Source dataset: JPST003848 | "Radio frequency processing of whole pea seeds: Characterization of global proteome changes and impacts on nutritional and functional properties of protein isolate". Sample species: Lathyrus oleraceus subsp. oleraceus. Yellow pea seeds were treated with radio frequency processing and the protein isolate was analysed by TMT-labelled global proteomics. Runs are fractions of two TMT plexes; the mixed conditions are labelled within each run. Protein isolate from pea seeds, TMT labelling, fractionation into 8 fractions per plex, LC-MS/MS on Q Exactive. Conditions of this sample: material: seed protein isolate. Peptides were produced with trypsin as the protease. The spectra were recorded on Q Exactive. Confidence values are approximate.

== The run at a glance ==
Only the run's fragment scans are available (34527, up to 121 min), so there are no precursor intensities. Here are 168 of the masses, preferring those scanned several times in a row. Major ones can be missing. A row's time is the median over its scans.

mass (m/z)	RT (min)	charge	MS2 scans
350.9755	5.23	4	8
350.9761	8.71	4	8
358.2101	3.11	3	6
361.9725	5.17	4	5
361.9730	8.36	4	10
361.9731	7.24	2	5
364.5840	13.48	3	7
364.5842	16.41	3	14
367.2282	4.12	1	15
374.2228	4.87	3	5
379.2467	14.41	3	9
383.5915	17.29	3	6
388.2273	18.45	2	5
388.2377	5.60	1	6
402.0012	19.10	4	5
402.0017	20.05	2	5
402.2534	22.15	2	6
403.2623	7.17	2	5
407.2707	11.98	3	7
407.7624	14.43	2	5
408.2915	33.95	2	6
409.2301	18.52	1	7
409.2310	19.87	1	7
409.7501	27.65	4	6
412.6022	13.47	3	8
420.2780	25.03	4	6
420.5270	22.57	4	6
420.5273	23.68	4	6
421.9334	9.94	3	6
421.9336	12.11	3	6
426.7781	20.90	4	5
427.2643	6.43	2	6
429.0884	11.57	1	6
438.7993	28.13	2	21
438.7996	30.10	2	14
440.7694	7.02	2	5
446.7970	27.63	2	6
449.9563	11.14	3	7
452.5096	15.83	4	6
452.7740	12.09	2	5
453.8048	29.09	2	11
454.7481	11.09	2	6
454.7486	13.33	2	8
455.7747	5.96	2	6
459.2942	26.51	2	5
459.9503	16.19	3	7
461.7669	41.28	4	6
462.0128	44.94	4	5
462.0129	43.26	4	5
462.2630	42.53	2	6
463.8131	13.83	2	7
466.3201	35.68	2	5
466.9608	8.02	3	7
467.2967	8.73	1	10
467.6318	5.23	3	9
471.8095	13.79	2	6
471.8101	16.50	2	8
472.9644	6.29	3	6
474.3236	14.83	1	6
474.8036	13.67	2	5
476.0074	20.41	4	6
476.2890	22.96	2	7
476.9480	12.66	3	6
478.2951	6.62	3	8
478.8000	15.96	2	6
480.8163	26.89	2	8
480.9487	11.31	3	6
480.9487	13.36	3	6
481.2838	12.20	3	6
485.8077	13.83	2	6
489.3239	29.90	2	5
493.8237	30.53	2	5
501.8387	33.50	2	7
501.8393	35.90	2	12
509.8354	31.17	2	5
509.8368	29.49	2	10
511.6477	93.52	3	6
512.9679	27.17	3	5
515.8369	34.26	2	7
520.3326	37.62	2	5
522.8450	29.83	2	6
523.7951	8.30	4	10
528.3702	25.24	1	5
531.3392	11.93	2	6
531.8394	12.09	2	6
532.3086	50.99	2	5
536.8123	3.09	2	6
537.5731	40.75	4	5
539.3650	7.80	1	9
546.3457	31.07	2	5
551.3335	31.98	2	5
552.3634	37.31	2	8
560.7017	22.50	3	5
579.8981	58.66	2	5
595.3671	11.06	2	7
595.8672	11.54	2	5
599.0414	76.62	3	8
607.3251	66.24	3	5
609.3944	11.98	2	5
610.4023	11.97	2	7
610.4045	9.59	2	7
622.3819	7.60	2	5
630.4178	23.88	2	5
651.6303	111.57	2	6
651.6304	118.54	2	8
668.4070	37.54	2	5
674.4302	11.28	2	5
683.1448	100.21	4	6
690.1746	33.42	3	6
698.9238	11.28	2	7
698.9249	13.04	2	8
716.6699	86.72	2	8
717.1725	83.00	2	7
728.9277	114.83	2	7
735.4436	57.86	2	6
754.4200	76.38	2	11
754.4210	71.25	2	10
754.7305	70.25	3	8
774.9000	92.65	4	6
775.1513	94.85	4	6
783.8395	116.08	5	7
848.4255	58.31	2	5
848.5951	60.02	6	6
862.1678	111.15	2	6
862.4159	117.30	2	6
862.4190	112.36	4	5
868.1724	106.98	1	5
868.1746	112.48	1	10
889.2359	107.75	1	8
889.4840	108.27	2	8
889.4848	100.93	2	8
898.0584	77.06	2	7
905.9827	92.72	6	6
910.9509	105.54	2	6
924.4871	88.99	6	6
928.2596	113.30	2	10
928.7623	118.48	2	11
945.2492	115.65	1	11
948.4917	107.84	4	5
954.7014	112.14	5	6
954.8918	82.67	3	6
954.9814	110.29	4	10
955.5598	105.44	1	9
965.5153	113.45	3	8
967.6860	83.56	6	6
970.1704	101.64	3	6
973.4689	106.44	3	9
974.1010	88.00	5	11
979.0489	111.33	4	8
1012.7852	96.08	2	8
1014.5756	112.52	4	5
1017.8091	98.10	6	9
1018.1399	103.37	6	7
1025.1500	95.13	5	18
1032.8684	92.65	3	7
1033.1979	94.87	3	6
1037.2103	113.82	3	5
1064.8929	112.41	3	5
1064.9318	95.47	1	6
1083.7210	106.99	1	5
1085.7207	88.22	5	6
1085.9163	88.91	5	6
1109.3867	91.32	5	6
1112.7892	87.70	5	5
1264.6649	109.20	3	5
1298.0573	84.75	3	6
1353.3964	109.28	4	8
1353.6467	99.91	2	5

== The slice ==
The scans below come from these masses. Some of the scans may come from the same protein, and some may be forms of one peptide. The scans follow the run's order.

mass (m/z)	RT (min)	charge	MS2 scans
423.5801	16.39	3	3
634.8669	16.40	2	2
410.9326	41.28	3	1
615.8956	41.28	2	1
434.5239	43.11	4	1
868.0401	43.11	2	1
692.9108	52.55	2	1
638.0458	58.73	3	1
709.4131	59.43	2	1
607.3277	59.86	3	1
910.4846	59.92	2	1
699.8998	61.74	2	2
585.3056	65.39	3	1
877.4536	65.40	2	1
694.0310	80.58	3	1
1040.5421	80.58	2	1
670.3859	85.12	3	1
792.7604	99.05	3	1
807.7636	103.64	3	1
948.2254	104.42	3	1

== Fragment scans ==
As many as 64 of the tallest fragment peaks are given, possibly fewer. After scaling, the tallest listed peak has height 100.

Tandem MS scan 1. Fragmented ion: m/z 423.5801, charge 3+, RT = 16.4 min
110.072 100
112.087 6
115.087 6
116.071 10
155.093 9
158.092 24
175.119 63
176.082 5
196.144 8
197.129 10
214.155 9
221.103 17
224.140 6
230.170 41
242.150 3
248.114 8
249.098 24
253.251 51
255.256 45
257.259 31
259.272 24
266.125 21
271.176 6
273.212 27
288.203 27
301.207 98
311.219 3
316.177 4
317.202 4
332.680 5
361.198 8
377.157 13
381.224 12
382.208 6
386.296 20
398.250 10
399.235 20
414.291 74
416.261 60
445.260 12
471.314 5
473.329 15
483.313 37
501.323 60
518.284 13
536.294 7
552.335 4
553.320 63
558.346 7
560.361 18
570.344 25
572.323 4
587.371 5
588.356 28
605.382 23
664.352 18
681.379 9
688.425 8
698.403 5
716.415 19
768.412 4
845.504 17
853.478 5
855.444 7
Peak labels: [(175.12, "y1"), (288.20, "y2"), (416.26, "y3"), (553.32, "y4"), (681.38, "y5"), (768.41, "y6"), (855.44, "y7"), (301.21, "b1"), (414.29, "b2"), (501.32, "b3"), (588.36, "b4"), (716.42, "b5"), (853.48, "b6"), (158.09, "y1-NH3"), (271.18, "y2-NH3"), (398.25, "y3-H2O"), (399.24, "y3-NH3"), (536.29, "y4-NH3"), (664.35, "y5-NH3"), (332.68, "y5-NH3++"), (483.31, "b3-H2O"), (570.34, "b4-H2O"), (698.40, "b5-H2O"), (273.21, "a1"), (386.30, "a2"), (473.33, "a3"), (560.36, "a4"), (214.16, "int(QI-CO)"), (242.15, "int(QI)"), (266.13, "int(QH)"), (110.07, "imm H"), (112.09, "imm R-NH3"), (230.17, "whole tag")]
Top hit: (+229.16)-ALSSQHQIR
Estimated confidence: high, 99%
Alternatives: none found
Protein: Luminal-binding protein 4 (KIW84_070671, A0A9D4ZUR5)

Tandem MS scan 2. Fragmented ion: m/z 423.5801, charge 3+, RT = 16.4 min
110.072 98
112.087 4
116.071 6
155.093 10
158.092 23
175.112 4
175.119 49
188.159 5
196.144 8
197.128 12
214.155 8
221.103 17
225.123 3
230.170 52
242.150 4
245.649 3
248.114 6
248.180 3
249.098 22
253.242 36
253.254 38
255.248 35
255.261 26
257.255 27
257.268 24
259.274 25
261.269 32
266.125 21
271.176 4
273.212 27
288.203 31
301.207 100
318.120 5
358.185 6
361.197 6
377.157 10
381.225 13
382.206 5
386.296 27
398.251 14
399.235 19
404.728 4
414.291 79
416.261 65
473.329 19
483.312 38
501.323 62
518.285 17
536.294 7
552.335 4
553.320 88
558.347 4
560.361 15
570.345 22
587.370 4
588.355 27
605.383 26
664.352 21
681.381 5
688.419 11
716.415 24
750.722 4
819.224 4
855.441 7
The same precursor as scan 1 and at about the same time. Recurring here: that scan's b4, b5, y1, y2, y3, y4, y5 and y7.
Peak labels: [(175.12, "y1"), (288.20, "y2"), (416.26, "y3"), (553.32, "y4"), (681.38, "y5"), (855.44, "y7"), (301.21, "b1"), (414.29, "b2"), (501.32, "b3"), (588.36, "b4"), (716.42, "b5"), (158.09, "y1-NH3"), (271.18, "y2-NH3"), (398.25, "y3-H2O"), (399.24, "y3-NH3"), (536.29, "y4-NH3"), (664.35, "y5-NH3"), (483.31, "b3-H2O"), (570.35, "b4-H2O"), (273.21, "a1"), (386.30, "a2"), (473.33, "a3"), (560.36, "a4"), (688.42, "a5"), (214.16, "int(QI-CO)"), (242.15, "int(QI)"), (266.13, "int(QH)"), (110.07, "imm H"), (112.09, "imm R-NH3"), (230.17, "whole tag")]
Top hit: (+229.16)-ALSSQHQIR
Estimated confidence: high, 99%
Alternatives: none found
Protein: Luminal-binding protein 4 (KIW84_070671, A0A9D4ZUR5)

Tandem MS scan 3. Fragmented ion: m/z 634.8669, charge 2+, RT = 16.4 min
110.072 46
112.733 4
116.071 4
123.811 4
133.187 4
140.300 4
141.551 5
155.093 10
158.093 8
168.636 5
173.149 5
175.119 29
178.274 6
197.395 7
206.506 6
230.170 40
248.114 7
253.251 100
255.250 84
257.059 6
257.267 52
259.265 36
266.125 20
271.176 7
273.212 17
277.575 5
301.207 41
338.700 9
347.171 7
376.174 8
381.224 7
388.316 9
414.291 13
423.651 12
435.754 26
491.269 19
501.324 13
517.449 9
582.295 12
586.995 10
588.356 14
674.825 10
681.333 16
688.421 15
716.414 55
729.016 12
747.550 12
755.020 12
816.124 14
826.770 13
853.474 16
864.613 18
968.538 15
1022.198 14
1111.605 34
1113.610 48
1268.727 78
Same neutral mass as scan 1, in a different charge state and at about the same time. Shared peaks include scan 1's b1, b2, b3, b4, b5, b6 and y1.
Peak labels: [(175.12, "y1"), (301.21, "b1"), (414.29, "b2"), (501.32, "b3"), (588.36, "b4"), (716.41, "b5"), (853.47, "b6"), (491.27, "b7++"), (158.09, "y1-NH3"), (271.18, "y2-NH3"), (273.21, "a1"), (688.42, "a5"), (1268.73, "parent"), (110.07, "imm H"), (230.17, "whole tag")]
Top hit: (+229.16)-ALSSQHQIR
Estimated confidence: high, 99%
Alternatives: none found
Protein: Luminal-binding protein 4 (KIW84_070671, A0A9D4ZUR5)

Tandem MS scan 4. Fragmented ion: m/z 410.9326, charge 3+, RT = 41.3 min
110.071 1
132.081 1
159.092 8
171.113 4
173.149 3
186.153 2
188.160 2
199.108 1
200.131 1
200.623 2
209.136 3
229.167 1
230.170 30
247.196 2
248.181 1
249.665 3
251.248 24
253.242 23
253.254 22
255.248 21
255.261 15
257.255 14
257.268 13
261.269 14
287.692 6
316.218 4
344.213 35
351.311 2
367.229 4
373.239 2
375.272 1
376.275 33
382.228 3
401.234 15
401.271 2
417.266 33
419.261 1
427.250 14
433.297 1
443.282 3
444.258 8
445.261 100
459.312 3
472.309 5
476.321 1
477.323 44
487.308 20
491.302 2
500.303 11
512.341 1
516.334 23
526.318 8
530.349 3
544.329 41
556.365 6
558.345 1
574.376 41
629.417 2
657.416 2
Peak labels: [(376.28, "y1"), (477.32, "y2"), (574.38, "y3"), (287.69, "y3++"), (344.21, "b1"), (445.26, "b2"), (544.33, "b3"), (657.42, "b4"), (459.31, "y2-H2O"), (556.37, "y3-H2O"), (427.25, "b2-H2O"), (526.32, "b3-H2O"), (316.22, "a1"), (417.27, "a2"), (516.33, "a3"), (629.42, "a4"), (171.11, "int(PT-CO)"), (199.11, "int(PT)"), (230.17, "whole tag")]
Top hit: (+229.16)-NTVIPTK(+229.16)
Estimated confidence: high, 99%
Alternatives: none found
Protein: Luminal-binding protein 4 (KIW84_070671, A0A9D4ZUR5)

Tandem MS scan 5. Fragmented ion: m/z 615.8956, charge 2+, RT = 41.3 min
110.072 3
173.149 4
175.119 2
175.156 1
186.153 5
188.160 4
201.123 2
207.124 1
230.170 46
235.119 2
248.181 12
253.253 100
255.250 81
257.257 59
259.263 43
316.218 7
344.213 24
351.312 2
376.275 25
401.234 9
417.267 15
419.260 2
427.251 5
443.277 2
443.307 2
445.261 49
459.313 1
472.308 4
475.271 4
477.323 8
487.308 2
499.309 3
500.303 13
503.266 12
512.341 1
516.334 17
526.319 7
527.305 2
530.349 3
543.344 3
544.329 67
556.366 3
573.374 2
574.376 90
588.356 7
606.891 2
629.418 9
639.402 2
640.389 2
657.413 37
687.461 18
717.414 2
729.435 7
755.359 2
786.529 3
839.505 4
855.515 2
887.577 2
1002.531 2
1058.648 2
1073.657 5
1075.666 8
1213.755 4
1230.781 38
Same neutral mass as scan 4, at another charge and at about the same time. Shared peaks include scan 4's b1, b2, b3, b4, y1, y2 and y3.
Peak labels: [(376.28, "y1"), (477.32, "y2"), (574.38, "y3"), (687.46, "y4"), (786.53, "y5"), (887.58, "y6"), (344.21, "b1"), (445.26, "b2"), (544.33, "b3"), (657.41, "b4"), (855.52, "b6"), (459.31, "y2-H2O"), (556.37, "y3-H2O"), (427.25, "b2-H2O"), (526.32, "b3-H2O"), (527.31, "b3-NH3"), (639.40, "b4-H2O"), (640.39, "b4-NH3"), (316.22, "a1"), (417.27, "a2"), (516.33, "a3"), (629.42, "a4"), (606.89, "parent-H2O++"), (1230.78, "parent"), (201.12, "int(TV)"), (230.17, "whole tag")]
Top hit: (+229.16)-NTVIPTK(+229.16)
Estimated confidence: high, 99%
Alternatives: none found
Protein: Luminal-binding protein 4 (KIW84_070671, A0A9D4ZUR5)

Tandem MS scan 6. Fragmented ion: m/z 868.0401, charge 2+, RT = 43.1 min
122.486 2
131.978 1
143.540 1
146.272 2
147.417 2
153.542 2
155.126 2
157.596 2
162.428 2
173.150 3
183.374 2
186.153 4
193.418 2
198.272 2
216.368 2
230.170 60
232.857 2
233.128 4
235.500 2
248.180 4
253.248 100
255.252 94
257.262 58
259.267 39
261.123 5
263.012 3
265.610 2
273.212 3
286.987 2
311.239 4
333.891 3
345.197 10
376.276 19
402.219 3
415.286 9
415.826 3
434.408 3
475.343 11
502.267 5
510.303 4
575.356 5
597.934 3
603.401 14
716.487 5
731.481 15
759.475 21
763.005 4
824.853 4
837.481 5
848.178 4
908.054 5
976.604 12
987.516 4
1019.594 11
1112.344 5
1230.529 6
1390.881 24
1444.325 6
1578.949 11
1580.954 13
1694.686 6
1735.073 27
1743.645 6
Peak labels: [(376.28, "y1"), (475.34, "y2"), (603.40, "y3"), (716.49, "y4"), (976.60, "y6"), (1390.88, "y8"), (345.20, "b1"), (402.22, "b2"), (759.48, "b3"), (1019.59, "b5"), (510.30, "b5++"), (731.48, "a3"), (1735.07, "parent"), (502.27, "int(PYIQ)"), (230.17, "whole tag")]
Top hit: (+229.16)-DGK(+229.16)PYIQVK(+229.16)
Estimated confidence: high, 99%
Alternatives: none found
Protein: Luminal-binding protein 4 (KIW84_070671, A0A9D4ZUR5)

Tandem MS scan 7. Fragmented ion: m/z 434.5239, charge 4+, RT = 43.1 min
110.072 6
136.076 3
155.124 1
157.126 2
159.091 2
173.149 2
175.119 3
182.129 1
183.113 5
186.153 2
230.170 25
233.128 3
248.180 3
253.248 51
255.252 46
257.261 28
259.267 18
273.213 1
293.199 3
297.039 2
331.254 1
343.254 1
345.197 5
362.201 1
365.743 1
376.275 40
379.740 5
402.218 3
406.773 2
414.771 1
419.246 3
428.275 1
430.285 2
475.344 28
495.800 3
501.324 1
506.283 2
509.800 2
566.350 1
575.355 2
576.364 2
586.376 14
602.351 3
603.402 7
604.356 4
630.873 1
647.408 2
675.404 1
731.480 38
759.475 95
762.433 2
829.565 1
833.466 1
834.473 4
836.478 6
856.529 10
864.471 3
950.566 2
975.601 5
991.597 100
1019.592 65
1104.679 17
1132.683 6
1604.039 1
Same neutral mass as scan 6, at another charge and at about the same time. Recurring here: scan 6's b1, b2, b3, b5, y1, y2 and y3.
Peak labels: [(376.28, "y1"), (475.34, "y2"), (603.40, "y3"), (345.20, "b1"), (402.22, "b2"), (759.48, "b3"), (856.53, "b4"), (1019.59, "b5"), (1132.68, "b6"), (630.87, "b7++"), (586.38, "y3-NH3"), (731.48, "a3"), (991.60, "a5"), (1104.68, "a6"), (675.40, "int(GK(+229.16)PY)"), (136.08, "imm Y"), (230.17, "whole tag")]
Top hit: (+229.16)-DGK(+229.16)PYIQVK(+229.16)
Estimated confidence: high, 99%
Alternatives: none found
Protein: Luminal-binding protein 4 (KIW84_070671, A0A9D4ZUR5)

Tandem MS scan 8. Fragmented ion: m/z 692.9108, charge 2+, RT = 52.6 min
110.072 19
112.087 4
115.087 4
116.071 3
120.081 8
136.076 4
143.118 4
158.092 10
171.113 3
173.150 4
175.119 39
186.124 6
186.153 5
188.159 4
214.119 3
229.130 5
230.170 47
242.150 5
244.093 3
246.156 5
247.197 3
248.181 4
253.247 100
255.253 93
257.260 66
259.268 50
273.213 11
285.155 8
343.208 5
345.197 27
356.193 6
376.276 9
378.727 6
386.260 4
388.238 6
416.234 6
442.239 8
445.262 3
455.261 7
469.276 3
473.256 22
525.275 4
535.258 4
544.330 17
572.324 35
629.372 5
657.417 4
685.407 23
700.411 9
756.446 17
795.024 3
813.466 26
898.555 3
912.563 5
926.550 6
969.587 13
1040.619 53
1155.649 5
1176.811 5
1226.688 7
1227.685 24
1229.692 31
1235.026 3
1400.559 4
Peak labels: [(175.12, "y1"), (246.16, "y2"), (629.37, "y6"), (700.41, "y7"), (912.56, "y9"), (969.59, "y10"), (1040.62, "y11"), (345.20, "b1"), (416.23, "b2"), (473.26, "b3"), (572.32, "b4"), (685.41, "b5"), (756.45, "b6"), (813.47, "b7"), (926.55, "b8"), (158.09, "y1-NH3"), (229.13, "y2-NH3"), (442.24, "y4-NH3"), (388.24, "a2"), (445.26, "a3"), (544.33, "a4"), (657.42, "a5"), (898.56, "a8"), (242.15, "int(IAG)"), (285.16, "int(GLN)"), (356.19, "int(AGLN)"), (112.09, "imm R-NH3"), (230.17, "whole tag")]
Top hit: (+229.16)-DAGVIAGLNVAR
Estimated confidence: high, 99%
Alternatives: none found
Protein: Luminal-binding protein 4 (KIW84_070671, A0A9D4ZUR5)

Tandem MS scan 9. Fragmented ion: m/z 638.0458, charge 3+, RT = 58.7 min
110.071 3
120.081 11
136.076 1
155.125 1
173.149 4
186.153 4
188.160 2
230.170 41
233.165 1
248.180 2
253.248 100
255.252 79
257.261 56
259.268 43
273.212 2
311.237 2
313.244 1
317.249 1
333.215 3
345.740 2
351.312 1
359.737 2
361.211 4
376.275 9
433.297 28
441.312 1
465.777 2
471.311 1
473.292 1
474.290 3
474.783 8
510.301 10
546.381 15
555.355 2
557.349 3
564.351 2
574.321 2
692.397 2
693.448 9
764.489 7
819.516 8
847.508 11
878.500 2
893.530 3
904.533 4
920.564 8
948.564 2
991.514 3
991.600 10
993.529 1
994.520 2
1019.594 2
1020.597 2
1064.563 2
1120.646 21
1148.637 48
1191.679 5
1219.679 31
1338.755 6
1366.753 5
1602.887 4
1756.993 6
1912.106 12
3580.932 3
Peak labels: [(376.28, "y1"), (433.30, "y2"), (546.38, "y3"), (693.45, "y4"), (764.49, "y5"), (893.53, "y6"), (361.21, "b1"), (359.74, "b2++"), (847.51, "b3"), (948.56, "b4"), (474.78, "b4++"), (1019.59, "b5"), (510.30, "b5++"), (1148.64, "b6"), (1219.68, "b7"), (1366.75, "b8"), (465.78, "b4-H2O++"), (333.22, "a1"), (819.52, "a3"), (920.56, "a4"), (991.60, "a5"), (1120.65, "a6"), (1191.68, "a7"), (1338.76, "a8"), (1912.11, "parent"), (120.08, "imm F"), (230.17, "whole tag"), (1020.60, "b5 13C")]
Top hit: (+229.16)-MK(+229.16)ETAEAFLGK(+229.16)
Estimated confidence: high, 99%
Alternatives: none found
Protein: Luminal-binding protein 4 (KIW84_070671, A0A9D4ZUR5)

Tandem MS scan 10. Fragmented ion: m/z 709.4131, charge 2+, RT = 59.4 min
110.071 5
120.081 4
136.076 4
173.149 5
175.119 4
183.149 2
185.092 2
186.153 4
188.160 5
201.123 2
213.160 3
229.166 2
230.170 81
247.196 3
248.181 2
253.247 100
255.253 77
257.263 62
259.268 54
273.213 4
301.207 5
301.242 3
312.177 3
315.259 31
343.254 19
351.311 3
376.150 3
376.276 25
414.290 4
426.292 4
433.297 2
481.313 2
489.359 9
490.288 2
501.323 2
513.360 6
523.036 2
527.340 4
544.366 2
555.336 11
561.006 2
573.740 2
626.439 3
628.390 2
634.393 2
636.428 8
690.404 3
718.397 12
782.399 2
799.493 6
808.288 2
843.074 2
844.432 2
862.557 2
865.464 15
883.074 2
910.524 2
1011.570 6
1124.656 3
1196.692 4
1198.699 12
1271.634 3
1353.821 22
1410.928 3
Peak labels: [(376.28, "y1"), (489.36, "y2"), (636.43, "y3"), (799.49, "y4"), (343.25, "b1"), (490.29, "b2"), (782.40, "b4"), (910.52, "y5-H2O"), (1011.57, "y6-CH4SO"), (426.29, "b2-CH4SO"), (555.34, "b3-CH4SO"), (718.40, "b4-CH4SO"), (865.46, "b5-CH4SO"), (315.26, "a1"), (120.08, "imm F"), (136.08, "imm Y"), (230.17, "whole tag")]
Top hit: (+229.16)-IM(+15.99)EYFIK(+229.16)
Estimated confidence: high, 99%
Alternatives: none found
Protein: a variant or close relative of Luminal-binding protein 4 (KIW84_070671, A0A9D4ZUR5)

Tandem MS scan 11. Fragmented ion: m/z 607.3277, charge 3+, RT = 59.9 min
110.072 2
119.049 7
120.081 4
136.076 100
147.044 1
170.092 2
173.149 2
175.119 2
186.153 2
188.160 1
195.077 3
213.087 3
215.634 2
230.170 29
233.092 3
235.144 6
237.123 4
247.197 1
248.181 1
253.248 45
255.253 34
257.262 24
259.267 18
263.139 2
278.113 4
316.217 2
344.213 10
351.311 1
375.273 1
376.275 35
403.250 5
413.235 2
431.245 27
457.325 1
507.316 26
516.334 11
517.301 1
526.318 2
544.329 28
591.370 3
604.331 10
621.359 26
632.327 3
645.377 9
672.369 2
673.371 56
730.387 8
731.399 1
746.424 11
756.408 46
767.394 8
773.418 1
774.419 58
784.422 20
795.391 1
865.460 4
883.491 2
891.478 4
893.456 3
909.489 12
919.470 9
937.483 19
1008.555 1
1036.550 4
Peak labels: [(376.28, "y1"), (507.32, "y2"), (621.36, "y3"), (784.42, "y4"), (883.49, "y5"), (344.21, "b1"), (431.25, "b2"), (544.33, "b3"), (673.37, "b4"), (774.42, "b5"), (937.48, "b6"), (1036.55, "b7"), (604.33, "y3-NH3"), (767.39, "y4-NH3"), (413.24, "b2-H2O"), (526.32, "b3-H2O"), (756.41, "b5-H2O"), (919.47, "b6-H2O"), (316.22, "a1"), (403.25, "a2"), (516.33, "a3"), (645.38, "a4"), (746.42, "a5"), (909.49, "a6"), (1008.56, "a7"), (235.14, "int(YV-CO)"), (263.14, "int(YV)"), (278.11, "int(YN)"), (136.08, "imm Y"), (230.17, "whole tag")]
Top hit: (+229.16)-NSLETYVYNMK(+229.16)
Estimated confidence: high, 99%
Alternatives: none found
Protein: Luminal-binding protein 4 (KIW84_070671, A0A9D4ZUR5)

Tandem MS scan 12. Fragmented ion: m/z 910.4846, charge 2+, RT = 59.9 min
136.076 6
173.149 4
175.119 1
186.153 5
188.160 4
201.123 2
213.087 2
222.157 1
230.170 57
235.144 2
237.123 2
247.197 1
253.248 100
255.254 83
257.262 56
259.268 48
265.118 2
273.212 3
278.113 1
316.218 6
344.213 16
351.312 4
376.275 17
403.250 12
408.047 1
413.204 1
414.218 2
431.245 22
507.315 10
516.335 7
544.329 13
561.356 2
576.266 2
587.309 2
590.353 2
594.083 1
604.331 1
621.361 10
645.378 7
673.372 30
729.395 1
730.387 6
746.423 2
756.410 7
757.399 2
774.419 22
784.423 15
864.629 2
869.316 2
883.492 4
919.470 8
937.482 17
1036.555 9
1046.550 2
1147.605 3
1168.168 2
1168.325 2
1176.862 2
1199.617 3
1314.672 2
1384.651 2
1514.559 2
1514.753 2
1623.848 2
Same neutral mass as scan 11, in a different charge state and at about the same time. Recurring here: scan 11's b5, b6, b7, y1, y2, y3, y4 and y5.
Peak labels: [(376.28, "y1"), (507.32, "y2"), (621.36, "y3"), (784.42, "y4"), (883.49, "y5"), (1046.55, "y6"), (1147.61, "y7"), (344.21, "b1"), (431.25, "b2"), (544.33, "b3"), (673.37, "b4"), (774.42, "b5"), (937.48, "b6"), (1036.56, "b7"), (1199.62, "b8"), (604.33, "y3-NH3"), (414.22, "b2-NH3"), (756.41, "b5-H2O"), (757.40, "b5-NH3"), (919.47, "b6-H2O"), (316.22, "a1"), (403.25, "a2"), (516.34, "a3"), (645.38, "a4"), (746.42, "a5"), (136.08, "imm Y"), (230.17, "whole tag")]
Top hit: (+229.16)-NSLETYVYNMK(+229.16)
Estimated confidence: high, 99%
Alternatives: none found
Protein: Luminal-binding protein 4 (KIW84_070671, A0A9D4ZUR5)

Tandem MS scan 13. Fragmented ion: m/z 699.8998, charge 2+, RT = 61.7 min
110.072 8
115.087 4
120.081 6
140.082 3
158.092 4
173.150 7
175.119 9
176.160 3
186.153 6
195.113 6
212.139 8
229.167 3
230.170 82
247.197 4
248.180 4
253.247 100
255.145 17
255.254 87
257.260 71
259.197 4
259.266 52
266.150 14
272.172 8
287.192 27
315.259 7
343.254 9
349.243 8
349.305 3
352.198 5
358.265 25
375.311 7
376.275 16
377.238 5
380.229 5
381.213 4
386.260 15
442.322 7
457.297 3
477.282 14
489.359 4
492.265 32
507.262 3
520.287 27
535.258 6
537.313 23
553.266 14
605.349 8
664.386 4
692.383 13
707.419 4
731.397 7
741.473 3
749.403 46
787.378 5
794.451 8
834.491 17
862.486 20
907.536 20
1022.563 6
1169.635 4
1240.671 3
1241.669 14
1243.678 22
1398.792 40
Peak labels: [(175.12, "y1"), (272.17, "y2"), (537.31, "y5"), (707.42, "y7"), (794.45, "y8"), (907.54, "y9"), (1022.56, "y10"), (377.24, "b1"), (492.27, "b2"), (605.35, "b3"), (692.38, "b4"), (749.40, "b5"), (862.49, "b6"), (158.09, "y1-NH3"), (255.15, "y2-NH3"), (520.29, "y5-NH3"), (731.40, "b5-H2O"), (349.24, "a1"), (664.39, "a4"), (834.49, "a6"), (1398.79, "parent"), (266.15, "int(PPA)"), (120.08, "imm F"), (230.17, "whole tag")]
Top hit: (+229.16)-FDLSGIPPAPR
Estimated confidence: high, 99%
Alternatives: none found
Protein: Luminal-binding protein 4 (KIW84_070671, A0A9D4ZUR5)

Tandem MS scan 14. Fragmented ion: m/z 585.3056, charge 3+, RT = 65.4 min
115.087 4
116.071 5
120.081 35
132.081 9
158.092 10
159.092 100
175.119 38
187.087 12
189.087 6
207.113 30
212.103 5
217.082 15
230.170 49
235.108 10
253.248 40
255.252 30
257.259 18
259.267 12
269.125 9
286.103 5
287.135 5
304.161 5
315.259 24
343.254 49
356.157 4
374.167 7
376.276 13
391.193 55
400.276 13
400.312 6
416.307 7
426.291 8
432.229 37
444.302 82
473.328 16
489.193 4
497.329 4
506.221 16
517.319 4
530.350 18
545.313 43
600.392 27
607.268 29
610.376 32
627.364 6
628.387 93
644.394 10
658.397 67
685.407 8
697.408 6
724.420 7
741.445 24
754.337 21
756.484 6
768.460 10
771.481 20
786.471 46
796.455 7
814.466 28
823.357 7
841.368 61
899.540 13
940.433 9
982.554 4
Peak labels: [(175.12, "y1"), (304.16, "y2"), (391.19, "y3"), (506.22, "y4"), (607.27, "y5"), (754.34, "y6"), (841.37, "y7"), (940.43, "y8"), (343.25, "b1"), (444.30, "b2"), (628.39, "b4"), (814.47, "b5"), (158.09, "y1-NH3"), (287.14, "y2-NH3"), (374.17, "y3-NH3"), (489.19, "y4-NH3"), (823.36, "y7-H2O"), (426.29, "b2-H2O"), (610.38, "b4-H2O"), (796.46, "b5-H2O"), (982.55, "b7-H2O"), (315.26, "a1"), (416.31, "a2"), (600.39, "a4"), (786.47, "a5"), (189.09, "int(TD-CO)"), (207.11, "int(SF-CO)"), (217.08, "int(TD)"), (235.11, "int(SF)"), (120.08, "imm F"), (159.09, "imm W"), (230.17, "whole tag")]
Top hit: (+229.16)-ITPSWVSFTDSER
Estimated confidence: high, 99%
Alternatives: none found
Protein: Luminal-binding protein 4 (KIW84_070671, A0A9D4ZUR5)

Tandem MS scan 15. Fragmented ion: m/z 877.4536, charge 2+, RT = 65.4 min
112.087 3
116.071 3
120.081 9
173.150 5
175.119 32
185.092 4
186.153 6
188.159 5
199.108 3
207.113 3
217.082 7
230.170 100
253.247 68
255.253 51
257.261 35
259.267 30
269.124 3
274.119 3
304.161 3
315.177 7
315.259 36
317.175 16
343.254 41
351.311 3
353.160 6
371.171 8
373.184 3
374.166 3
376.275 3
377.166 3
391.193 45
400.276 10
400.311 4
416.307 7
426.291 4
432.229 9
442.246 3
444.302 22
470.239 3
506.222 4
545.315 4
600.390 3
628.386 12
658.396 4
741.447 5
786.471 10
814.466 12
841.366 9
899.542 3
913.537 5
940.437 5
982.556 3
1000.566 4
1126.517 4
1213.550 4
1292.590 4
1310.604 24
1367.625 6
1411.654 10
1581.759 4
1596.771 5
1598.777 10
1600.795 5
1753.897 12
The same neutral mass as scan 14, at another charge and at about the same time. Shared peaks include scan 14's b4, b5, y1, y2, y3, y4, y7 and y8.
Peak labels: [(175.12, "y1"), (304.16, "y2"), (391.19, "y3"), (506.22, "y4"), (841.37, "y7"), (940.44, "y8"), (1126.52, "y9"), (1213.55, "y10"), (1310.60, "y11"), (1411.65, "y12"), (343.25, "b1"), (444.30, "b2"), (628.39, "b4"), (814.47, "b5"), (913.54, "b6"), (1000.57, "b7"), (373.18, "y3-H2O"), (374.17, "y3-NH3"), (1292.59, "y11-H2O"), (426.29, "b2-H2O"), (982.56, "b7-H2O"), (315.26, "a1"), (416.31, "a2"), (600.39, "a4"), (786.47, "a5"), (1753.90, "parent"), (353.16, "int(PSW-H2O)"), (371.17, "int(PSW)"), (470.24, "int(PSWV)"), (112.09, "imm R-NH3"), (120.08, "imm F"), (230.17, "whole tag")]
Top hit: (+229.16)-ITPSWVSFTDSER
Estimated confidence: high, 99%
Alternatives: none found
Protein: Luminal-binding protein 4 (KIW84_070671, A0A9D4ZUR5)

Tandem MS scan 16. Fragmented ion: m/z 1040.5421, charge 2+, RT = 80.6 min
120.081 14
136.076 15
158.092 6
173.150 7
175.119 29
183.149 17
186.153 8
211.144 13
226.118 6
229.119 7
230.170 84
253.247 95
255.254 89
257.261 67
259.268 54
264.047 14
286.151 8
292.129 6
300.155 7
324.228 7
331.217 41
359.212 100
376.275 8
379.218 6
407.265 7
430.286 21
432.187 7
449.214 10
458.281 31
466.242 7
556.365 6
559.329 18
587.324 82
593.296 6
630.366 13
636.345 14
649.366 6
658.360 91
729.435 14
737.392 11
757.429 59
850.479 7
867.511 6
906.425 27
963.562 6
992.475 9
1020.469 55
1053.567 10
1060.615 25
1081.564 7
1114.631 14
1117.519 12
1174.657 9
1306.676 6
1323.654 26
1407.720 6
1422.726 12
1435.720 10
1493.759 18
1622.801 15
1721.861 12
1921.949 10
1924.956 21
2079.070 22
Peak labels: [(175.12, "y1"), (466.24, "y3"), (636.35, "y5"), (737.39, "y6"), (850.48, "y7"), (963.56, "y8"), (1060.62, "y9"), (1174.66, "y10"), (1323.65, "y11"), (1422.73, "y12"), (1493.76, "y13"), (1622.80, "y14"), (1721.86, "y15"), (359.21, "b1"), (458.28, "b2"), (587.32, "b3"), (658.36, "b4"), (757.43, "b5"), (906.43, "b6"), (1020.47, "b7"), (1117.52, "b8"), (158.09, "y1-NH3"), (286.15, "y2-NH3"), (449.21, "y3-NH3"), (331.22, "a1"), (430.29, "a2"), (559.33, "a3"), (630.37, "a4"), (729.44, "a5"), (992.48, "a7"), (183.15, "int(PI-CO)"), (211.14, "int(PI)"), (229.12, "int(VE)"), (264.05, "int(C[+45.9877]N)"), (292.13, "int(YQ)"), (300.16, "int(VEA)"), (324.23, "int(PII)"), (136.08, "imm Y"), (230.17, "whole tag")]
Top hit: [+229.1629]-EVEAVC[+45.9877]NPIITAVYQR
Estimated confidence: fairly high, 90%
Alternatives: none found
Protein: Luminal-binding protein 4 (KIW84_070671, A0A9D4ZUR5)

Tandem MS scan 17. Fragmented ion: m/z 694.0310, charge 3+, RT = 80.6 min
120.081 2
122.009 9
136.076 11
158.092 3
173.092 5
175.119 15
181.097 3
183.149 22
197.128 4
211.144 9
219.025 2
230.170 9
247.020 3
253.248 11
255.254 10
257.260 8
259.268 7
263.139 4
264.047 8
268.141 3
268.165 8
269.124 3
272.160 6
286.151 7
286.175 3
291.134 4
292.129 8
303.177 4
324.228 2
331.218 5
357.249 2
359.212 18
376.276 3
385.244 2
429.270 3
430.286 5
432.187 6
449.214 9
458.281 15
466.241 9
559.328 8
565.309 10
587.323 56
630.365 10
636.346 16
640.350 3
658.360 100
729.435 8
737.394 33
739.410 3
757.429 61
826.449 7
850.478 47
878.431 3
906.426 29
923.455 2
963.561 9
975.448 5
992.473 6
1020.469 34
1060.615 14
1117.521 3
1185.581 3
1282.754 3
Same neutral mass as scan 16, in a different charge state and at about the same time. The peaks in common include that scan's b8, y1, y3, y5, y6, y7, y8 and y9.
Peak labels: [(175.12, "y1"), (303.18, "y2"), (466.24, "y3"), (565.31, "y4"), (636.35, "y5"), (737.39, "y6"), (850.48, "y7"), (963.56, "y8"), (1060.62, "y9"), (359.21, "b1"), (458.28, "b2"), (587.32, "b3"), (658.36, "b4"), (757.43, "b5"), (906.43, "b6"), (1020.47, "b7"), (1117.52, "b8"), (158.09, "y1-NH3"), (286.15, "y2-NH3"), (449.21, "y3-NH3"), (640.35, "b4-H2O"), (331.22, "a1"), (430.29, "a2"), (559.33, "a3"), (630.37, "a4"), (729.44, "a5"), (878.43, "a6"), (992.47, "a7"), (173.09, "int(TA)"), (183.15, "int(PI-CO)"), (211.14, "int(PI)"), (263.14, "int(VY)"), (264.05, "int(C[+45.9877]N)"), (268.17, "int(ITA-H2O)"), (272.16, "int(TAV)"), (286.18, "int(ITA)"), (292.13, "int(YQ)"), (324.23, "int(PII)"), (385.24, "int(ITAV)"), (136.08, "imm Y"), (230.17, "whole tag")]
Top hit: [+229.1629]-EVEAVC[+45.9877]NPIITAVYQR
Estimated confidence: fairly high, 90%
Alternatives: none found
Protein: Luminal-binding protein 4 (KIW84_070671, A0A9D4ZUR5)

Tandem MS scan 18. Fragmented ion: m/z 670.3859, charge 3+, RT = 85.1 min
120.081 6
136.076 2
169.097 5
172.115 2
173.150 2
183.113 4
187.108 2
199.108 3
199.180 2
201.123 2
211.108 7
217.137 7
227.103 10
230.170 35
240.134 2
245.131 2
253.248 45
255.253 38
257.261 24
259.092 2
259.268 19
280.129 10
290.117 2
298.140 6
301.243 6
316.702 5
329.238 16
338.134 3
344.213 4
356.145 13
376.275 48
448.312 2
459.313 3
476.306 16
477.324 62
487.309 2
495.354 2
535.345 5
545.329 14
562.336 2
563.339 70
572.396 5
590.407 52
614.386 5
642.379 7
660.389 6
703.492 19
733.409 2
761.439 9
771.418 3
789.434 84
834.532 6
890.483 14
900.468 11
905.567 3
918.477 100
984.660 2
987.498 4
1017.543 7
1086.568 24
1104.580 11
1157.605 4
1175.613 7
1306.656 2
Peak labels: [(376.28, "y1"), (477.32, "y2"), (590.41, "y3"), (703.49, "y4"), (834.53, "y5"), (905.57, "y6"), (329.24, "b1"), (476.31, "b2"), (563.34, "b3"), (660.39, "b4"), (789.43, "b5"), (918.48, "b6"), (1017.54, "b7"), (1104.58, "b8"), (1175.61, "b9"), (1306.66, "b10"), (459.31, "y2-H2O"), (572.40, "y3-H2O"), (545.33, "b3-H2O"), (642.38, "b4-H2O"), (771.42, "b5-H2O"), (900.47, "b6-H2O"), (1086.57, "b8-H2O"), (1157.61, "b9-H2O"), (301.24, "a1"), (448.31, "a2"), (535.35, "a3"), (761.44, "a5"), (890.48, "a6"), (169.10, "int(VS-H2O)"), (187.11, "int(VS)"), (199.11, "int(PE-CO)"), (217.14, "int(MI-CO)"), (227.10, "int(PE)"), (245.13, "int(MI)"), (259.09, "int(EE)"), (290.12, "int(SAM)"), (338.13, "int(PEE-H2O)"), (356.15, "int(PEE)"), (120.08, "imm F"), (230.17, "whole tag")]
Top hit: (+229.16)-VFSPEEVSAMILTK(+229.16)
Estimated confidence: high, 99%
Alternatives: none found
Protein: Luminal-binding protein 4 (KIW84_070671, A0A9D4ZUR5)

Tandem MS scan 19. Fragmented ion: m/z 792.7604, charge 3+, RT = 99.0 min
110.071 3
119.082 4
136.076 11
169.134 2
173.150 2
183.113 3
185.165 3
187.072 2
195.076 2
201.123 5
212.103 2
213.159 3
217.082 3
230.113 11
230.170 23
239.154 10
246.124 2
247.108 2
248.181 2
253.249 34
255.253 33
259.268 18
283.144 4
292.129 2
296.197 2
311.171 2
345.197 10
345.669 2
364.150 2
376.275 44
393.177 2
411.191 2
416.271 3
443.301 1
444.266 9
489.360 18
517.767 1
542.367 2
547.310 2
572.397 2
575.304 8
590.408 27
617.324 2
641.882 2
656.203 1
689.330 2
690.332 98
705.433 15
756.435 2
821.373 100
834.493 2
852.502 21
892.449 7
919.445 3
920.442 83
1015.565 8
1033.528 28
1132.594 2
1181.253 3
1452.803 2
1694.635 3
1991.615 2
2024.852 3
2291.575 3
Peak labels: [(376.28, "y1"), (489.36, "y2"), (590.41, "y3"), (705.43, "y4"), (852.50, "y5"), (1015.57, "y6"), (345.20, "b1"), (444.27, "b2"), (575.30, "b3"), (690.33, "b4"), (821.37, "b5"), (920.44, "b6"), (1033.53, "b7"), (1132.59, "b8"), (572.40, "y3-H2O"), (834.49, "y5-H2O"), (416.27, "a2"), (547.31, "a3"), (892.45, "a6"), (183.11, "int(VT-H2O)"), (185.17, "int(VL-CO)"), (201.12, "int(VT)"), (212.10, "int(TQ-H2O)"), (213.16, "int(VL)"), (217.08, "int(DT)"), (230.11, "int(TQ)"), (292.13, "int(QY)"), (364.15, "int(FDT)"), (393.18, "int(TQY)"), (136.08, "imm Y"), (230.17, "whole tag")]
Top hit: (+229.16)-DVMDMVLVTQYFDTLK(+229.16)
Estimated confidence: high, 99%
Alternatives: none found
Protein: Hypersensitive-induced response protein-like protein 2 (KIW84_011944, A0A9D5BG83)

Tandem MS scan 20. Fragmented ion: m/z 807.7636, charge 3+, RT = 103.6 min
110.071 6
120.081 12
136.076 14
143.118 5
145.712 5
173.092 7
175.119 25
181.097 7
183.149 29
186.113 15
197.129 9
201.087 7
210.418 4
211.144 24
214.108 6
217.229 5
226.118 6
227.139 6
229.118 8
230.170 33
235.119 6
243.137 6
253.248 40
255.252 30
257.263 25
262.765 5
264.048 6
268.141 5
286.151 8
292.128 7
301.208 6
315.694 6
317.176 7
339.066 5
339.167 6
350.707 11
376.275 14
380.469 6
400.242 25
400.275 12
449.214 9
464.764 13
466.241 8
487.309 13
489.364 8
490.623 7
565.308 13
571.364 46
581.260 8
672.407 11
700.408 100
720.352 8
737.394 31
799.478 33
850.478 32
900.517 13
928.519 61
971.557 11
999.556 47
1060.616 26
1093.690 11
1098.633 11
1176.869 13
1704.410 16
Peak labels: [(175.12, "y1"), (466.24, "y3"), (565.31, "y4"), (737.39, "y6"), (850.48, "y7"), (1060.62, "y9"), (571.36, "b2"), (700.41, "b3"), (350.71, "b3++"), (799.48, "b4"), (400.24, "b4++"), (928.52, "b5"), (464.76, "b5++"), (999.56, "b6"), (1098.63, "b7"), (286.15, "y2-NH3"), (449.21, "y3-NH3"), (672.41, "a3"), (971.56, "a6"), (173.09, "int(TA)"), (183.15, "int(PI-CO)"), (201.09, "int(EA)"), (211.14, "int(PI)"), (229.12, "int(EV)"), (264.05, "int(C[+45.9877]N)"), (292.13, "int(YQ)"), (136.08, "imm Y"), (230.17, "whole tag")]
Top hit: [+229.1629]-LK[+100.0160]EVEAVC[+45.9877]NPIITAVYQR
Estimated confidence: low, 40%
Alternatives: none found
Protein: Luminal-binding protein 4 (KIW84_070671, A0A9D4ZUR5), if the peptide is right

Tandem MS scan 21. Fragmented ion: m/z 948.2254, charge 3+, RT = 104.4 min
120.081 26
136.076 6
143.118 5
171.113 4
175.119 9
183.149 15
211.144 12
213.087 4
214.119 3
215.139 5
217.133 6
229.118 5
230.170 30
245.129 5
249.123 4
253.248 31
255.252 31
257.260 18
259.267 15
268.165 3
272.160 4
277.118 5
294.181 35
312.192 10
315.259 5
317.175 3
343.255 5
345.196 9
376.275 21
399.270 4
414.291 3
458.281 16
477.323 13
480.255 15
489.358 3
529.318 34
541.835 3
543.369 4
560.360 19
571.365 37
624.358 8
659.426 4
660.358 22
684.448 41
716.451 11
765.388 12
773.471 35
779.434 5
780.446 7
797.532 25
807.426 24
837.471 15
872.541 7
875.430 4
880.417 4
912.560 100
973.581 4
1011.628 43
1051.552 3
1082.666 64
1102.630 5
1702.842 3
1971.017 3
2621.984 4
Peak labels: [(376.28, "y1"), (477.32, "y2"), (624.36, "y3"), (780.45, "y5"), (837.47, "y6"), (345.20, "b1"), (458.28, "b2"), (571.37, "b3"), (684.45, "b4"), (797.53, "b5"), (912.56, "b6"), (1011.63, "b7"), (1082.67, "b8"), (560.36, "y3-CH4SO"), (659.43, "y4-CH4SO"), (716.45, "y5-CH4SO"), (773.47, "y6-CH4SO"), (872.54, "y7-CH4SO"), (973.58, "y8-CH4SO"), (1102.63, "y9-CH4SO"), (660.36, "y11-NH3++"), (543.37, "a3"), (143.12, "int(VA-CO)"), (171.11, "int(VA)"), (183.15, "int(PL-CO)"), (211.14, "int(PL)"), (214.12, "int(VGG)"), (215.14, "int(LT)"), (229.12, "int(LD)"), (268.17, "int(VAP)"), (272.16, "int(TLG)"), (294.18, "int(PLT-H2O)"), (312.19, "int(PLT)"), (230.17, "whole tag")]
Top hit: (+229.16)-DILLLDVAPLTLGIETVGGVM(+15.99)TK(+229.16)
Estimated confidence: high, 99%
Alternatives: none found
Protein: Luminal-binding protein 4 (KIW84_070671, A0A9D4ZUR5)

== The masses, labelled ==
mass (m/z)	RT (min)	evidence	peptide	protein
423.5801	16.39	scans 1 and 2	(+229.16)-ALSSQHQIR	Luminal-binding protein 4 (A0A9D4ZUR5)
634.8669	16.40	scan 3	(+229.16)-ALSSQHQIR	Luminal-binding protein 4 (A0A9D4ZUR5)
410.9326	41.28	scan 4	(+229.16)-NTVIPTK(+229.16)	Luminal-binding protein 4 (A0A9D4ZUR5)
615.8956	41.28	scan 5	(+229.16)-NTVIPTK(+229.16)	Luminal-binding protein 4 (A0A9D4ZUR5)
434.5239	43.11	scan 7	(+229.16)-DGK(+229.16)PYIQVK(+229.16)	Luminal-binding protein 4 (A0A9D4ZUR5)
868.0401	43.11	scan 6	(+229.16)-DGK(+229.16)PYIQVK(+229.16)	Luminal-binding protein 4 (A0A9D4ZUR5)
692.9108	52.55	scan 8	(+229.16)-DAGVIAGLNVAR	Luminal-binding protein 4 (A0A9D4ZUR5)
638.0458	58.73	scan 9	(+229.16)-MK(+229.16)ETAEAFLGK(+229.16)	Luminal-binding protein 4 (A0A9D4ZUR5)
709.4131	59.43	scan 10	(+229.16)-IM(+15.99)EYFIK(+229.16)	a variant or close relative of Luminal-binding protein 4 (A0A9D4ZUR5)
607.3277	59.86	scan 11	(+229.16)-NSLETYVYNMK(+229.16)	Luminal-binding protein 4 (A0A9D4ZUR5)
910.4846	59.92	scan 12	(+229.16)-NSLETYVYNMK(+229.16)	Luminal-binding protein 4 (A0A9D4ZUR5)
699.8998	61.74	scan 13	(+229.16)-FDLSGIPPAPR	Luminal-binding protein 4 (A0A9D4ZUR5)
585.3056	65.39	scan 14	(+229.16)-ITPSWVSFTDSER	Luminal-binding protein 4 (A0A9D4ZUR5)
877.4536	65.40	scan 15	(+229.16)-ITPSWVSFTDSER	Luminal-binding protein 4 (A0A9D4ZUR5)
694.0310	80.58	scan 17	[+229.1629]-EVEAVC[+45.9877]NPIITAVYQR	Luminal-binding protein 4 (A0A9D4ZUR5)
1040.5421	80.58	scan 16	[+229.1629]-EVEAVC[+45.9877]NPIITAVYQR	Luminal-binding protein 4 (A0A9D4ZUR5)
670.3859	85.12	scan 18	(+229.16)-VFSPEEVSAMILTK(+229.16)	Luminal-binding protein 4 (A0A9D4ZUR5)
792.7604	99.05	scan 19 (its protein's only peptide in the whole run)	(+229.16)-DVMDMVLVTQYFDTLK(+229.16)	Hypersensitive-induced response protein-like protein 2 (A0A9D5BG83) (rests on one peptide)
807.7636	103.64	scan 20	[+229.1629]-LK[+100.0160]EVEAVC[+45.9877]NPIITAVYQR (only a guess)	Luminal-binding protein 4 (A0A9D4ZUR5), if the peptide is right
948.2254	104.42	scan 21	(+229.16)-DILLLDVAPLTLGIETVGGVM(+15.99)TK(+229.16)	Luminal-binding protein 4 (A0A9D4ZUR5)

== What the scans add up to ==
- Scans 1, 2, 3, 4, 5, 6, 7, 8, 9, 10, 11, 12, 13, 14, 15, 16, 17, 18 and 21: 12 peptides of Luminal-binding protein 4 (KIW84_070671, A0A9D4ZUR5) or of its close relatives. Scan 20 may belong here too.